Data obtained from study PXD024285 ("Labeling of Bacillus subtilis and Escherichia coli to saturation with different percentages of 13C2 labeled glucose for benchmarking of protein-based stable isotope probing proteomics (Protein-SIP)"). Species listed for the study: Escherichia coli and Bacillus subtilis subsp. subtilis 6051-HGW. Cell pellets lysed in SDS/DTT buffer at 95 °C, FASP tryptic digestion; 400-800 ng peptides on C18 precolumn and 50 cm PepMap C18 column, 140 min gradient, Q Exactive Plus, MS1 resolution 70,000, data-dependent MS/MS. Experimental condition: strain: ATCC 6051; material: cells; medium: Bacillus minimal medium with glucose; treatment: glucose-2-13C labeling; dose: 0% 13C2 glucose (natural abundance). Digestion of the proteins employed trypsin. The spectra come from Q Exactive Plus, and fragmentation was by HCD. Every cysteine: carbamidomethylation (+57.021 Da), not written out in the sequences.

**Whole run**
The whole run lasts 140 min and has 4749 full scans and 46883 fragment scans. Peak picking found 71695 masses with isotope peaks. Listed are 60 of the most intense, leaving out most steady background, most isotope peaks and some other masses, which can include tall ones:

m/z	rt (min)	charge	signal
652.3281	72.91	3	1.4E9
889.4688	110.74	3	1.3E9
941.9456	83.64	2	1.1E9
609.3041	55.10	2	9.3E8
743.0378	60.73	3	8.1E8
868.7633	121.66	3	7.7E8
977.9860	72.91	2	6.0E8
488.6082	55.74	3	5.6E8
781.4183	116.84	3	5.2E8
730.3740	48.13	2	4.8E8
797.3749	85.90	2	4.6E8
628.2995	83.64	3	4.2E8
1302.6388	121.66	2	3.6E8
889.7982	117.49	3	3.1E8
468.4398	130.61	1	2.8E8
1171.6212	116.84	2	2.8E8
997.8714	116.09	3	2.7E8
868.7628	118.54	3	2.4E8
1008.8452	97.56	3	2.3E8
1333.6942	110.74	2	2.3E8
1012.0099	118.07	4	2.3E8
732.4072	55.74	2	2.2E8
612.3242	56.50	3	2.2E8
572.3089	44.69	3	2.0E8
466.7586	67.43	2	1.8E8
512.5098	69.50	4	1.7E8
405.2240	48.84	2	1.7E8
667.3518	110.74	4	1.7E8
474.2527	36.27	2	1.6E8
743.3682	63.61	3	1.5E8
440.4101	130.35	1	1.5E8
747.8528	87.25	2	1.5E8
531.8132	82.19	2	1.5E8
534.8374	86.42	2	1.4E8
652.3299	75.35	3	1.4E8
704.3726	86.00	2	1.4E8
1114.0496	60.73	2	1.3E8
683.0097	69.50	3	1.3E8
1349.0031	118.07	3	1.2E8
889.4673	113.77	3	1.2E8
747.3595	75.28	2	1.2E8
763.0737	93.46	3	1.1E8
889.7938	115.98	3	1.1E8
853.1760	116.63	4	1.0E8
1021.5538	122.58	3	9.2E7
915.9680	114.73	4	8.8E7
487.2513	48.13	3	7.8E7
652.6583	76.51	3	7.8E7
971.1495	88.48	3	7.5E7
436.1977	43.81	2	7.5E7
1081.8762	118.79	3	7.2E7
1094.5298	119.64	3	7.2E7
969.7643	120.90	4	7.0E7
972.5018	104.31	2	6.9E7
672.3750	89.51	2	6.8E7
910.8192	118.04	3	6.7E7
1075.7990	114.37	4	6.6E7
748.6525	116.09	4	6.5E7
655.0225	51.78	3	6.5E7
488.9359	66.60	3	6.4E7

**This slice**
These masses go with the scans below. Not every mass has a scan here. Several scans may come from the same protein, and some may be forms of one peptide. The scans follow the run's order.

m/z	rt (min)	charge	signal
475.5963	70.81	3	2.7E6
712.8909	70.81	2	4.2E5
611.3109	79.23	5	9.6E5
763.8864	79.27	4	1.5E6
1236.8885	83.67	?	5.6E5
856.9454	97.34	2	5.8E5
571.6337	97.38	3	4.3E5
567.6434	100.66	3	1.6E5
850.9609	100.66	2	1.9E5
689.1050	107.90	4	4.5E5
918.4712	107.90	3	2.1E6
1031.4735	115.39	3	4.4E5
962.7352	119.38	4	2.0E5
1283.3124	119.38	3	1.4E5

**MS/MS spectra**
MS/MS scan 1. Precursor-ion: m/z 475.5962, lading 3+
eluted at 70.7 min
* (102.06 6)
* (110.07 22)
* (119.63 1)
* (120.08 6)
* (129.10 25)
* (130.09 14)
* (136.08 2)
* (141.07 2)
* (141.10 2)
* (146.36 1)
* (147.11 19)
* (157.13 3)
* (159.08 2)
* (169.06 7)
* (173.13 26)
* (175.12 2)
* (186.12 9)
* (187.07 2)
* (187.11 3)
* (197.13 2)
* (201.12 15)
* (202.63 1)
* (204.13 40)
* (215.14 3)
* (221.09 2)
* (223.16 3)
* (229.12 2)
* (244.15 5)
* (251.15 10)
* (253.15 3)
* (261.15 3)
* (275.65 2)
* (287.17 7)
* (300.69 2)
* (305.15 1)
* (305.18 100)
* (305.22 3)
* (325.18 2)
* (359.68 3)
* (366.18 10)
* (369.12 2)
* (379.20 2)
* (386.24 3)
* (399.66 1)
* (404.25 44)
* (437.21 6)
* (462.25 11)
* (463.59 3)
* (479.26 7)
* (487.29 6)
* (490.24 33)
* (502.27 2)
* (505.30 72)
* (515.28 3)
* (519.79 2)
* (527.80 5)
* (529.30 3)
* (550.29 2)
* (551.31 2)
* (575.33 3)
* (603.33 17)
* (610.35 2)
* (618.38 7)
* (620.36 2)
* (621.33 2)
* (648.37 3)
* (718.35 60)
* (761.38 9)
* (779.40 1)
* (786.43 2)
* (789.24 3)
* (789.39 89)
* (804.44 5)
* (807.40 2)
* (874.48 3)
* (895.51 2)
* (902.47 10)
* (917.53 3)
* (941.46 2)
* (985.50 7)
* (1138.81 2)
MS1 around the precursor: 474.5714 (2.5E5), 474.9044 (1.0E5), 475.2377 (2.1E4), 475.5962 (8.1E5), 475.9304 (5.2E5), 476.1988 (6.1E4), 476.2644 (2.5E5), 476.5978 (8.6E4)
Explained peaks:
147.11 → y1
204.13 → y2
305.18 → y3
404.25 → y4
202.63 → y4++
505.30 → y5
253.15 → y5++
618.38 → y6
804.44 → y8
917.53 → y9
527.80 → y10++
648.37 → y13++
187.07 → b2
621.33 → b6
807.40 → b8
129.10 → y1-H2O
130.09 → y1-NH3
186.12 → y2-H2O
187.11 → y2-NH3
287.17 → y3-H2O
386.24 → y4-H2O
487.29 → y5-H2O
244.15 → y5-H2O++
300.69 → y6-H2O++
575.33 → y11-H2O++
169.06 → b2-H2O
490.24 → b5-H2O
603.33 → b6-H2O
718.35 → b7-H2O
359.68 → b7-H2O++
789.39 → b8-H2O
902.47 → b9-H2O
502.27 → b10-H2O++
102.06 → a1
159.08 → a2
173.13 → int. TV-CO
197.13 → int. LT-H2O
201.12 → int. TV
215.14 → int. LT
223.16 → int. LH-CO
229.12 → int. LD
251.15 → int. LH
366.18 → int. HLD
437.21 → int. HLDA
479.26 → int. LHLD
110.07 → immonium H
Peptide: EGALHLDALTVTGK (secure)

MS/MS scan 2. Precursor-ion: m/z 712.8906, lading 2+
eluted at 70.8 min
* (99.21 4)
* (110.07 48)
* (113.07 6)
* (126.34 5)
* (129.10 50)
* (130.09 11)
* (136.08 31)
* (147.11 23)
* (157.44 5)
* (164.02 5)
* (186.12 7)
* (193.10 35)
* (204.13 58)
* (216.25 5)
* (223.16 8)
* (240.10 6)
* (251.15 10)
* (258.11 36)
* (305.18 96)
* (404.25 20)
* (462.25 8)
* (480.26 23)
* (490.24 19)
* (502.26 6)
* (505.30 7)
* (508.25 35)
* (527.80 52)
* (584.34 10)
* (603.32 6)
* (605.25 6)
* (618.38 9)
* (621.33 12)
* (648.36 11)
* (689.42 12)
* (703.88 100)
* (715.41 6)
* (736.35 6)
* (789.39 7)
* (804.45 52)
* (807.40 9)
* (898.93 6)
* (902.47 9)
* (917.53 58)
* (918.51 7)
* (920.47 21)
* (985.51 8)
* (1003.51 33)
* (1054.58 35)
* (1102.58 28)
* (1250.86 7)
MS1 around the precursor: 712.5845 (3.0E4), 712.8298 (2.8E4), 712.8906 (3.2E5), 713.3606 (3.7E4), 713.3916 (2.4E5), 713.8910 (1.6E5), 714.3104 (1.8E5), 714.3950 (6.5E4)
The same neutral mass as scan 1, in a different charge state and at about the same time. The peaks in common include that scan's y3, y4, y5, y6, y8, y9, y10++ and y13++.
Explained peaks:
147.11 → y1
204.13 → y2
305.18 → y3
404.25 → y4
505.30 → y5
618.38 → y6
689.42 → y7
804.45 → y8
917.53 → y9
1054.58 → y10
527.80 → y10++
584.34 → y11++
648.36 → y13++
258.11 → b3
508.25 → b5
621.33 → b6
736.35 → b7
807.40 → b8
920.47 → b9
129.10 → y1-H2O
130.09 → y1-NH3
186.12 → y2-H2O
240.10 → b3-H2O
490.24 → b5-H2O
603.32 → b6-H2O
789.39 → b8-H2O
902.47 → b9-H2O
1003.51 → b10-H2O
502.26 → b10-H2O++
1102.58 → b11-H2O
480.26 → a5
703.88 → precursor-H2O++
223.16 → int. LH-CO
251.15 → int. LH
110.07 → immonium H
Peptide: EGALHLDALTVTGK (secure)

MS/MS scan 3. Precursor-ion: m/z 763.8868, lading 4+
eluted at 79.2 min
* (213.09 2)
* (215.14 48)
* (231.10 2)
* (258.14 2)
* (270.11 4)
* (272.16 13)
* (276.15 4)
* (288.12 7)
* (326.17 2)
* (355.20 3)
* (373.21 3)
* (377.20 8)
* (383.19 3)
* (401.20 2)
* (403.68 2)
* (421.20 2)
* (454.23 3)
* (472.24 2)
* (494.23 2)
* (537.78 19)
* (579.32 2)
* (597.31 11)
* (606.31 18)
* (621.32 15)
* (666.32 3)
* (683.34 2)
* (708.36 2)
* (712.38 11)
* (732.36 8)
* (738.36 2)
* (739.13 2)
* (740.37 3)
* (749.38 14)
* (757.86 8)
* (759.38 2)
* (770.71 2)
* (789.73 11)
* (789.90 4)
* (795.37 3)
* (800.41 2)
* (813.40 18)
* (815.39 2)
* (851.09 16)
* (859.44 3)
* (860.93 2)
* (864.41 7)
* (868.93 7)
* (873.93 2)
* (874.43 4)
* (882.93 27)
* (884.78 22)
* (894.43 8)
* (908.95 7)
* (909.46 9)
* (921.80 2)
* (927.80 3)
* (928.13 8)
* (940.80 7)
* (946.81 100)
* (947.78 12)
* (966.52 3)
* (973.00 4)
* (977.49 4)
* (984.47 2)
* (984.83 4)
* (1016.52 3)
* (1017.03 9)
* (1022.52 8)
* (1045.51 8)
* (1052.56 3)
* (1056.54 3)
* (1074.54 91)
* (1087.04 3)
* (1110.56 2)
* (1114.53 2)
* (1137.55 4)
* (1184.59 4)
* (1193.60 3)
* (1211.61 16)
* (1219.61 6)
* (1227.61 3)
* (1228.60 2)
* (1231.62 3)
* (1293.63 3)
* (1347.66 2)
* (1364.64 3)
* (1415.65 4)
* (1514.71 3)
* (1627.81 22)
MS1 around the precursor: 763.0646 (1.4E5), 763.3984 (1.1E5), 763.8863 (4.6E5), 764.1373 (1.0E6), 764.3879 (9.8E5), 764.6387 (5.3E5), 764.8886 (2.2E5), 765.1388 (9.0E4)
Explained peaks:
276.15 → y2
377.20 → y3
621.32 → y5
749.38 → y6
864.41 → y7
977.49 → y8
1074.54 → y9
537.78 → y9++
1211.61 → y10
606.31 → y10++
712.38 → y12++
908.95 → y15++
973.00 → y16++
1022.52 → y17++
1087.04 → y18++
770.71 → y19+++
789.73 → y20+++
1219.61 → y21++
813.40 → y21+++
851.09 → y22+++
884.78 → y23+++
927.80 → y24+++
946.81 → y25+++
215.14 → b2
272.16 → b3
401.20 → b4
815.39 → b15++
258.14 → y2-H2O
732.36 → y6-NH3
1056.54 → y9-H2O
1193.60 → y10-H2O
597.31 → y10-H2O++
383.19 → b4-H2O
373.21 → a4
759.38 → precursor-H2O++++
213.09 → int. ET-H2O
231.10 → int. ET
270.11 → int. GET-H2O
288.12 → int. GET
326.17 → int. PLD
454.23 → int. PLDQ
472.24 → int. EVKD
928.13 → y24+++ M+1
Peptide: TLGETIAGHEVKDYDVIHPLDQPFTEK (secure)

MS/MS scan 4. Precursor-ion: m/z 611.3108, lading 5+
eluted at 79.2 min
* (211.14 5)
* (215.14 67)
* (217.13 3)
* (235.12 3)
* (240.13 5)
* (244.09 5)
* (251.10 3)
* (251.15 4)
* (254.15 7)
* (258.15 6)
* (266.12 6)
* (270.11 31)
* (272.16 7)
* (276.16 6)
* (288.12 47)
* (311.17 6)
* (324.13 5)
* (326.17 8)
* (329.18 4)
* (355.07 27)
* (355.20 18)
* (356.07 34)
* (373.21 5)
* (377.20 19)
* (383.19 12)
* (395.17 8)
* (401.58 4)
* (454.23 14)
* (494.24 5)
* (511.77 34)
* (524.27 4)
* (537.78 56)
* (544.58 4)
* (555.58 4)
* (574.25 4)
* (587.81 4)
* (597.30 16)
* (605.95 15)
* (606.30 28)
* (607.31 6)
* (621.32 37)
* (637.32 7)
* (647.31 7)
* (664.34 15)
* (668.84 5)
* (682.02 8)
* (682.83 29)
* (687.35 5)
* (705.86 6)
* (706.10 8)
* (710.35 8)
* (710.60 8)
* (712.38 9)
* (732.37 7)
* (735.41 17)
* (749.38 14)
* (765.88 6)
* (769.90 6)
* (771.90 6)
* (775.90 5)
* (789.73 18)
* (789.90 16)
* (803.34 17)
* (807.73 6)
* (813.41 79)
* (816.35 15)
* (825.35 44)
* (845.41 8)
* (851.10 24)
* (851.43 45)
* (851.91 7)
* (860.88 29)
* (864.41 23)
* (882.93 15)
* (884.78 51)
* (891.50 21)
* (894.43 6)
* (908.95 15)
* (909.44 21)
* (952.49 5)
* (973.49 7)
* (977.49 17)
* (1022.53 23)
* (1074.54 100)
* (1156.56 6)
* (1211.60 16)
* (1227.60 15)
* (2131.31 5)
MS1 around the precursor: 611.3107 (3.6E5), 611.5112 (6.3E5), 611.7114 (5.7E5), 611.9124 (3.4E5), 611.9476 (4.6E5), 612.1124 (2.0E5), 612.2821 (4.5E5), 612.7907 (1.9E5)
Same neutral mass as scan 3, in a different charge state and at about the same time. Recurring here: that scan's y10++, y12++, y15++, y17++, y20+++, y21+++, y22+++ and y23+++.
Explained peaks:
276.16 → y2
377.20 → y3
524.27 → y4
621.32 → y5
311.17 → y5++
749.38 → y6
864.41 → y7
977.49 → y8
1074.54 → y9
537.78 → y9++
1211.60 → y10
606.30 → y10++
712.38 → y12++
769.90 → y13++
851.43 → y14++
908.95 → y15++
1022.53 → y17++
682.02 → y17+++
789.73 → y20+++
813.41 → y21+++
851.10 → y22+++
884.78 → y23+++
215.14 → b2
272.16 → b3
258.15 → y2-H2O
597.30 → y10-H2O++
254.15 → b3-H2O
383.19 → b4-H2O
211.14 → int. PL
235.12 → int. HP
244.09 → int. DQ
251.15 → int. IH
266.12 → int. AGH
270.11 → int. GET-H2O
288.12 → int. GET
324.13 → int. GHE
326.17 → int. PLD
395.17 → int. AGHE
454.23 → int. PLDQ
Peptide: TLGETIAGHEVKDYDVIHPLDQPFTEK (secure)

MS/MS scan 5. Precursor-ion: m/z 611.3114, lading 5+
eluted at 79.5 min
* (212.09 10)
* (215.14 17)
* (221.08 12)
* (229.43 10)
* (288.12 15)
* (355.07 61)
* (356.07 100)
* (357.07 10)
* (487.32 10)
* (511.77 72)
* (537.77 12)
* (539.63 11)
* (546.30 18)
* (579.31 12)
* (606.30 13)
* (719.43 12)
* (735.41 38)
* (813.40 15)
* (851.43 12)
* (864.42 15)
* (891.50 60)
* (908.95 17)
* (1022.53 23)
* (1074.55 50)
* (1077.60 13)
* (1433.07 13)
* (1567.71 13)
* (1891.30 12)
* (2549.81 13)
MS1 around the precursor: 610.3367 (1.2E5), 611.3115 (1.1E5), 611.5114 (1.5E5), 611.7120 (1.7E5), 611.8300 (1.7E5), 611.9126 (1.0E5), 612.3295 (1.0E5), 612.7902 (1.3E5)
The same neutral mass as scan 3, at another charge and at about the same time. Shared peaks include that scan's b2, y7, y9, y9++, y10++, y15++, y17++ and y21+++.
Explained peaks:
864.42 → y7
1074.55 → y9
537.77 → y9++
606.30 → y10++
851.43 → y14++
908.95 → y15++
1022.53 → y17++
813.40 → y21+++
215.14 → b2
288.12 → int. GET
Peptide: TLGETIAGHEVKDYDVIHPLDQPFTEK (probable)

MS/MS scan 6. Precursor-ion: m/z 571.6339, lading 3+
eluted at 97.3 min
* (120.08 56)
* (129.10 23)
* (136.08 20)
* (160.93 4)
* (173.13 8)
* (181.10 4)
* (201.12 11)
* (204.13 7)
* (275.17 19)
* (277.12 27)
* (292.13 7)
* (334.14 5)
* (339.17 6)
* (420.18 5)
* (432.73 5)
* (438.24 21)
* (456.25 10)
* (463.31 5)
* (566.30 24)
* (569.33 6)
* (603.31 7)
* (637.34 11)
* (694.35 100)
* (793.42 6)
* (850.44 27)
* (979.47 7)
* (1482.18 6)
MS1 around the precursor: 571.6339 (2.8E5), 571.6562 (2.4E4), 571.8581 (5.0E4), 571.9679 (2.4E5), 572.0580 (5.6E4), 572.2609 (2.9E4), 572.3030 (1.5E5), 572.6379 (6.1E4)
Explained peaks:
204.13 → y2
275.17 → y3
566.30 → y5
637.34 → y6
694.35 → y7
793.42 → y8
850.44 → y9
201.12 → b2
129.10 → y1-H2O
339.17 → y7-NH3++
569.33 → b6-H2O
173.13 → a2
277.12 → int. FE
292.13 → int. YQ
334.14 → int. FEG
120.08 → immonium F
136.08 → immonium Y
Peptide: ISLSSVFEGVGAYQAGK (secure)

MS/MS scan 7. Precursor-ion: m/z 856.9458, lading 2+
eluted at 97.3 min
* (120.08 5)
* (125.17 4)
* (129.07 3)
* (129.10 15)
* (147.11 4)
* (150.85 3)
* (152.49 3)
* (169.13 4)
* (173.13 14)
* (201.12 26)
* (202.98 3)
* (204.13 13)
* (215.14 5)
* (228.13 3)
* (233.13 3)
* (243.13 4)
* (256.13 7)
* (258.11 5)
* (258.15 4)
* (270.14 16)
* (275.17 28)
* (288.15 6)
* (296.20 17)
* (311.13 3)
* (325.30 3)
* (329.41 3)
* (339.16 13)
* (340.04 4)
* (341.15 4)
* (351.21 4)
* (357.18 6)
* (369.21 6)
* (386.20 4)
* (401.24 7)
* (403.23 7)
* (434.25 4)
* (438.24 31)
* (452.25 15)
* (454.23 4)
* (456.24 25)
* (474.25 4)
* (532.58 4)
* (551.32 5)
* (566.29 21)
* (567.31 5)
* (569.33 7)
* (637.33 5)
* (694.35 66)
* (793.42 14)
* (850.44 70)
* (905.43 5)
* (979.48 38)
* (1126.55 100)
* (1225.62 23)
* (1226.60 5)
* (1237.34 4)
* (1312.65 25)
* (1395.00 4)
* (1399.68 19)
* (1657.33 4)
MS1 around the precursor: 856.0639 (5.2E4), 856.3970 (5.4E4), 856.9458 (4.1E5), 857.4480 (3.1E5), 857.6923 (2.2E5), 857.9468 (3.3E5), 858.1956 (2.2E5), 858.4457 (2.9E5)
Same neutral mass as scan 6, in a different charge state and at about the same time. The peaks in common include scan 6's b2, y2, y3, y5, y6, y7, y8 and y9.
Explained peaks:
147.11 → y1
204.13 → y2
275.17 → y3
403.23 → y4
566.29 → y5
637.33 → y6
694.35 → y7
793.42 → y8
850.44 → y9
979.48 → y10
1126.55 → y11
1225.62 → y12
1312.65 → y13
1399.68 → y14
201.12 → b2
401.24 → b4
129.10 → y1-H2O
258.15 → y3-NH3
386.20 → y4-NH3
296.20 → b3-H2O
569.33 → b6-H2O
173.13 → a2
129.07 → int. GA
228.13 → int. VGA
270.14 → int. SLS-H2O
288.15 → int. SLS
120.08 → immonium F
Peptide: ISLSSVFEGVGAYQAGK (secure)

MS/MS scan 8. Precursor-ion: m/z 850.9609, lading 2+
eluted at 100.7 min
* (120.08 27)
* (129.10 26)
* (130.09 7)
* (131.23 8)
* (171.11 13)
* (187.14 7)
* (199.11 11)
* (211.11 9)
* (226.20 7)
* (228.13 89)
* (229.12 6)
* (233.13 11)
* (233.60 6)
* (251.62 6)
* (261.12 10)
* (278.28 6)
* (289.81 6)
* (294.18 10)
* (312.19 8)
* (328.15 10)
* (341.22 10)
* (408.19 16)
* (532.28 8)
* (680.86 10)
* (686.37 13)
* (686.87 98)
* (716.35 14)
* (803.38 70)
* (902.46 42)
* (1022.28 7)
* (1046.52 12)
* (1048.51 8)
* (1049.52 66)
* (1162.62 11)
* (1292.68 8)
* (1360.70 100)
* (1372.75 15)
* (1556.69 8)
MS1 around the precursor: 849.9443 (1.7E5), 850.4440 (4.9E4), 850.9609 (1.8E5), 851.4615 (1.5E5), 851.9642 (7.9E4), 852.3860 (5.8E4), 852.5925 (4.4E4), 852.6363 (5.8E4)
Explained peaks:
716.35 → y8
803.38 → y9
902.46 → y10
1049.52 → y11
1162.62 → y12
1360.70 → y14
680.86 → y14++
228.13 → b2
341.22 → b3
211.11 → b2-NH3
171.11 → int. PT-CO
199.11 → int. PT
294.18 → int. IPT-H2O
312.19 → int. IPT
120.08 → immonium F
Peptide: INIPTIFVSGGPMAAGR (probable)

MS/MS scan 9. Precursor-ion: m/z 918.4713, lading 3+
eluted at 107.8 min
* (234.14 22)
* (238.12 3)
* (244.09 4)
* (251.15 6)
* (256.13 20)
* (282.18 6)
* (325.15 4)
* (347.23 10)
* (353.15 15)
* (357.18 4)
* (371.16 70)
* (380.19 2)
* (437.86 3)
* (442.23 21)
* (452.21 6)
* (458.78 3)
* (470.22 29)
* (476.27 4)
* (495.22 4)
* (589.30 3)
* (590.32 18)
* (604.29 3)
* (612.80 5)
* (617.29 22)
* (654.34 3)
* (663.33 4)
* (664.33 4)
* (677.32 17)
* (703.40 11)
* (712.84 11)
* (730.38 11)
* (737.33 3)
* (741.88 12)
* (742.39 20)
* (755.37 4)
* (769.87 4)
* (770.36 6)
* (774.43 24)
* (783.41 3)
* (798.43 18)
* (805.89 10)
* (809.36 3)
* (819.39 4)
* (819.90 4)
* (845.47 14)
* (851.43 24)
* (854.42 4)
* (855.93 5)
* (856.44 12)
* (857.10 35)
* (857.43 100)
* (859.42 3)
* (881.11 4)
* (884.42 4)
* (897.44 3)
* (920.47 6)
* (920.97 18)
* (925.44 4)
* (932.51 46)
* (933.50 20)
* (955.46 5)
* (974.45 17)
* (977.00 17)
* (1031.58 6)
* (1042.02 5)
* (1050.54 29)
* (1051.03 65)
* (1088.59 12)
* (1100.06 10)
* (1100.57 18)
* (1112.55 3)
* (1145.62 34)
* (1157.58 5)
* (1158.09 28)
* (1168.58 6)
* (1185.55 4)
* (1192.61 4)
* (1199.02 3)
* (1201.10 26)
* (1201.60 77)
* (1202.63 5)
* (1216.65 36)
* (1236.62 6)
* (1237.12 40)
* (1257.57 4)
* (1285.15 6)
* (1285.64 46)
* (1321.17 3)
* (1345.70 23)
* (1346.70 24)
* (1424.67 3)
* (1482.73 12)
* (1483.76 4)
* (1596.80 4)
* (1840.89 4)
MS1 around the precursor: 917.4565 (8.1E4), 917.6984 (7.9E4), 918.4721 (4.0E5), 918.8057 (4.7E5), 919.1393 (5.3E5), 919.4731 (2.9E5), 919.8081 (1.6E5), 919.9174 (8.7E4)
Explained peaks:
234.14 → y2
347.23 → y3
476.27 → y4
590.32 → y5
703.40 → y6
774.43 → y7
845.47 → y8
932.51 → y9
1031.58 → y10
1088.59 → y11
1145.62 → y12
1216.65 → y13
1345.70 → y14
1482.73 → y15
741.88 → y15++
798.43 → y16++
855.93 → y17++
920.47 → y18++
977.00 → y19++
1050.54 → y20++
1100.06 → y21++
1157.58 → y22++
1201.10 → y23++
1236.62 → y24++
1285.15 → y25++
857.10 → y25+++
282.18 → b3
654.34 → b7
664.33 → y14-H2O++
1042.02 → y20-NH3++
1192.61 → y23-NH3++
783.41 → b8-H2O
238.12 → int. PAS-H2O
256.13 → int. PAS
357.18 → int. LNE
371.16 → int. PASD
380.19 → int. LHE
470.22 → int. PASDV
495.22 → int. EDLH
617.29 → int. PASDVF
857.43 → y25+++ M+1
1051.03 → y20++ M+1
1100.57 → y21++ M+1
1346.70 → y14 M+1
Peptide: LAPASDVFIEDLHEAGGVSAALNELSK (secure)

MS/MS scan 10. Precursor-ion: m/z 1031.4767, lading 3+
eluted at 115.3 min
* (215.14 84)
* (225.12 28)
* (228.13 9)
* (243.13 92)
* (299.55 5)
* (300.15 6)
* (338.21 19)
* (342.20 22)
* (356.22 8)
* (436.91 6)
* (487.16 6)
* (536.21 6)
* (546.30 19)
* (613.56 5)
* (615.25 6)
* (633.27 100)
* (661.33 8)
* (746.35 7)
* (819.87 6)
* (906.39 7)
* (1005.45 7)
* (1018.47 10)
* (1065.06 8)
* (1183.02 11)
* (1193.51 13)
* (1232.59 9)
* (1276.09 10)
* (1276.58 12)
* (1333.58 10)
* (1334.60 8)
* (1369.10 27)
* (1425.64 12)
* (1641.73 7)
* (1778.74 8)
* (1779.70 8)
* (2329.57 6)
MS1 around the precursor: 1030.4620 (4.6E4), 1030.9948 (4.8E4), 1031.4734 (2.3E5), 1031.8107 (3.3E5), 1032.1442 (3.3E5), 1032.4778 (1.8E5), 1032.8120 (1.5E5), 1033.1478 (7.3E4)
Explained peaks:
536.21 → y4
633.27 → y5
746.35 → y6
906.39 → y7
1005.45 → y8
1193.51 → y10
1778.74 → y14
1183.02 → y20++
1333.58 → y23++
1369.10 → y24++
1425.64 → y25++
243.13 → b2
356.22 → b3
615.25 → y5-H2O
225.12 → b2-H2O
338.21 → b3-H2O
215.14 → a2
300.15 → int. IAD
487.16 → int. PNCD
Peptide: EIIADSVETVVSAHWFDGMVCIPNCDK (probable)

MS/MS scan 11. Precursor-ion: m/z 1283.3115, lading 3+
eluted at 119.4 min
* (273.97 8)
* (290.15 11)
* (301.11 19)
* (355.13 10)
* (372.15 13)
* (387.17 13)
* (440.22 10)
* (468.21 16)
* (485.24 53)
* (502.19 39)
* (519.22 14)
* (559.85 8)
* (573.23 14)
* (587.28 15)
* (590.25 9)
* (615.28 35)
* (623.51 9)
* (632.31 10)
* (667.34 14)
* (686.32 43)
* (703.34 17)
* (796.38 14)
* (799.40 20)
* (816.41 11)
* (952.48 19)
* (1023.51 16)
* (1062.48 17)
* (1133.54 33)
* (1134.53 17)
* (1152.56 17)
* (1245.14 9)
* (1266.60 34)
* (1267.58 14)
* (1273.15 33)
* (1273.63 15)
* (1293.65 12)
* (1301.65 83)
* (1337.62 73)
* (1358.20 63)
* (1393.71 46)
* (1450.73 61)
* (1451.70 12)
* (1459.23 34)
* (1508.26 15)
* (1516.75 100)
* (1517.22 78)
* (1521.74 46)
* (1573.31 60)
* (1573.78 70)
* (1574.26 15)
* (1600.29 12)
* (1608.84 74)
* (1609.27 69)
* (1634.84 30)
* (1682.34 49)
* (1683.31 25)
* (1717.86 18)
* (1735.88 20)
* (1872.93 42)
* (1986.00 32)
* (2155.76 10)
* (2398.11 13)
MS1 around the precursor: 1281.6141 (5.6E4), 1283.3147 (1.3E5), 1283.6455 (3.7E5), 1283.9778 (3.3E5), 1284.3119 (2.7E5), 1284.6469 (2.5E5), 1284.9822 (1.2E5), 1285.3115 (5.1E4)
Explained peaks:
667.34 → y5
796.38 → y6
952.48 → y8
1023.51 → y9
1152.56 → y10
1266.60 → y11
1337.62 → y12
1450.73 → y13
1521.74 → y14
1634.84 → y15
1735.88 → y16
1872.93 → y17
1986.00 → y18
1273.15 → y24++
1301.65 → y25++
1358.20 → y26++
1393.71 → y27++
1459.23 → y28++
1516.75 → y29++
1573.31 → y30++
1608.84 → y31++
1682.34 → y32++
1717.86 → y33++
485.24 → b5
632.31 → b6
703.34 → b7
816.41 → b8
1062.48 → b10
1133.54 → b11
1134.53 → y10-H2O
1508.26 → y29-NH3++
1600.29 → y31-NH3++
468.21 → b5-NH3
615.28 → b6-NH3
686.32 → b7-NH3
799.40 → b8-NH3
290.15 → int. AFA
301.11 → int. DNA
372.15 → int. NEAG
Peptide: AIDNAFALDMALGGSTNTVLHTLALANEAGVEYSLER (secure)

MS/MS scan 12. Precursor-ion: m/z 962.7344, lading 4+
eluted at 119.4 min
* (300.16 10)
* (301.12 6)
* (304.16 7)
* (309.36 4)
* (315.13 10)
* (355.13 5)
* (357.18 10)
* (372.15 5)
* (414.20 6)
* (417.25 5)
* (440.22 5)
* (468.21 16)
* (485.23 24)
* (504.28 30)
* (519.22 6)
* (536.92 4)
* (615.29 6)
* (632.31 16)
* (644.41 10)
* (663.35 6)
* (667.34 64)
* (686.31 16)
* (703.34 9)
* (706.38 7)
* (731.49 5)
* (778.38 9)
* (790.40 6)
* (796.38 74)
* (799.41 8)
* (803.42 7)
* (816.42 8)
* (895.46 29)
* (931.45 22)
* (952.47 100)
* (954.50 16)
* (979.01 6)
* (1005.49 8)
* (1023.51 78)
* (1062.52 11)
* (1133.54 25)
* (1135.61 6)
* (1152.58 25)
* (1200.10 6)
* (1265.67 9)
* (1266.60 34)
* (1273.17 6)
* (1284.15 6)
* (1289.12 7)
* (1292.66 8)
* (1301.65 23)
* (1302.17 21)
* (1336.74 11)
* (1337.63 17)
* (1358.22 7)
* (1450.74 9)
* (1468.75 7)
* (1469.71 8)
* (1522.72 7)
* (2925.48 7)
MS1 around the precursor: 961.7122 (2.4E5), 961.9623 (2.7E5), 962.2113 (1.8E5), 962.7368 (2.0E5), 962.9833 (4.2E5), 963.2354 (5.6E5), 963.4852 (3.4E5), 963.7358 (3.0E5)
The same neutral mass as scan 11, in a different charge state and at about the same time. Shared peaks include that scan's y9, y10, y11, y12, y13, y24++, y25++ and y26++.
Explained peaks:
304.16 → y2
417.25 → y3
504.28 → y4
667.34 → y5
796.38 → y6
895.46 → y7
952.47 → y8
1023.51 → y9
1152.58 → y10
1266.60 → y11
1337.63 → y12
1450.74 → y13
1273.17 → y24++
1301.65 → y25++
1358.22 → y26++
300.16 → b3
414.20 → b4
485.23 → b5
632.31 → b6
703.34 → b7
816.42 → b8
931.45 → b9
1133.54 → b11
778.38 → y6-H2O
1005.49 → y9-H2O
1292.66 → y25-H2O++
468.21 → b5-NH3
686.31 → b7-NH3
799.41 → b8-NH3
1468.75 → b30-NH3++
301.12 → int. DNA
315.13 → int. ANE
357.18 → int. EAGV
372.15 → int. NEAG
Peptide: AIDNAFALDMALGGSTNTVLHTLALANEAGVEYSLER (secure)

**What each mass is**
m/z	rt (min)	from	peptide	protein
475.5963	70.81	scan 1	EGALHLDALTVTGK	ilvD
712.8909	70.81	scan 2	EGALHLDALTVTGK	ilvD
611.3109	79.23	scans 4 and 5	TLGETIAGHEVKDYDVIHPLDQPFTEK	ilvD
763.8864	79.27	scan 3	TLGETIAGHEVKDYDVIHPLDQPFTEK	ilvD
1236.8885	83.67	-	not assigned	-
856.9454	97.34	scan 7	ISLSSVFEGVGAYQAGK	ilvD
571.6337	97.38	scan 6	ISLSSVFEGVGAYQAGK	ilvD
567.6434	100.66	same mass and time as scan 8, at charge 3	INIPTIFVSGGPMAAGR	ilvD
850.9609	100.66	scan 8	INIPTIFVSGGPMAAGR	ilvD
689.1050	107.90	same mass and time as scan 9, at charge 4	LAPASDVFIEDLHEAGGVSAALNELSK	ilvD
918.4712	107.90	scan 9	LAPASDVFIEDLHEAGGVSAALNELSK	ilvD
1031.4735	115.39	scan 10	EIIADSVETVVSAHWFDGMVCIPNCDK	ilvD
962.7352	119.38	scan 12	AIDNAFALDMALGGSTNTVLHTLALANEAGVEYSLER	ilvD
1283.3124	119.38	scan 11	AIDNAFALDMALGGSTNTVLHTLALANEAGVEYSLER	ilvD

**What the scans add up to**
- Scans 1, 2, 3, 4, 5, 6, 7, 8, 9, 10, 11 and 12: 7 peptides of Dihydroxy-acid dehydratase (ilvD, P51785). These scans cover residues 98-124, 136-152, 159-175, 257-293, 307-333 and 335-375 of its 558 residues.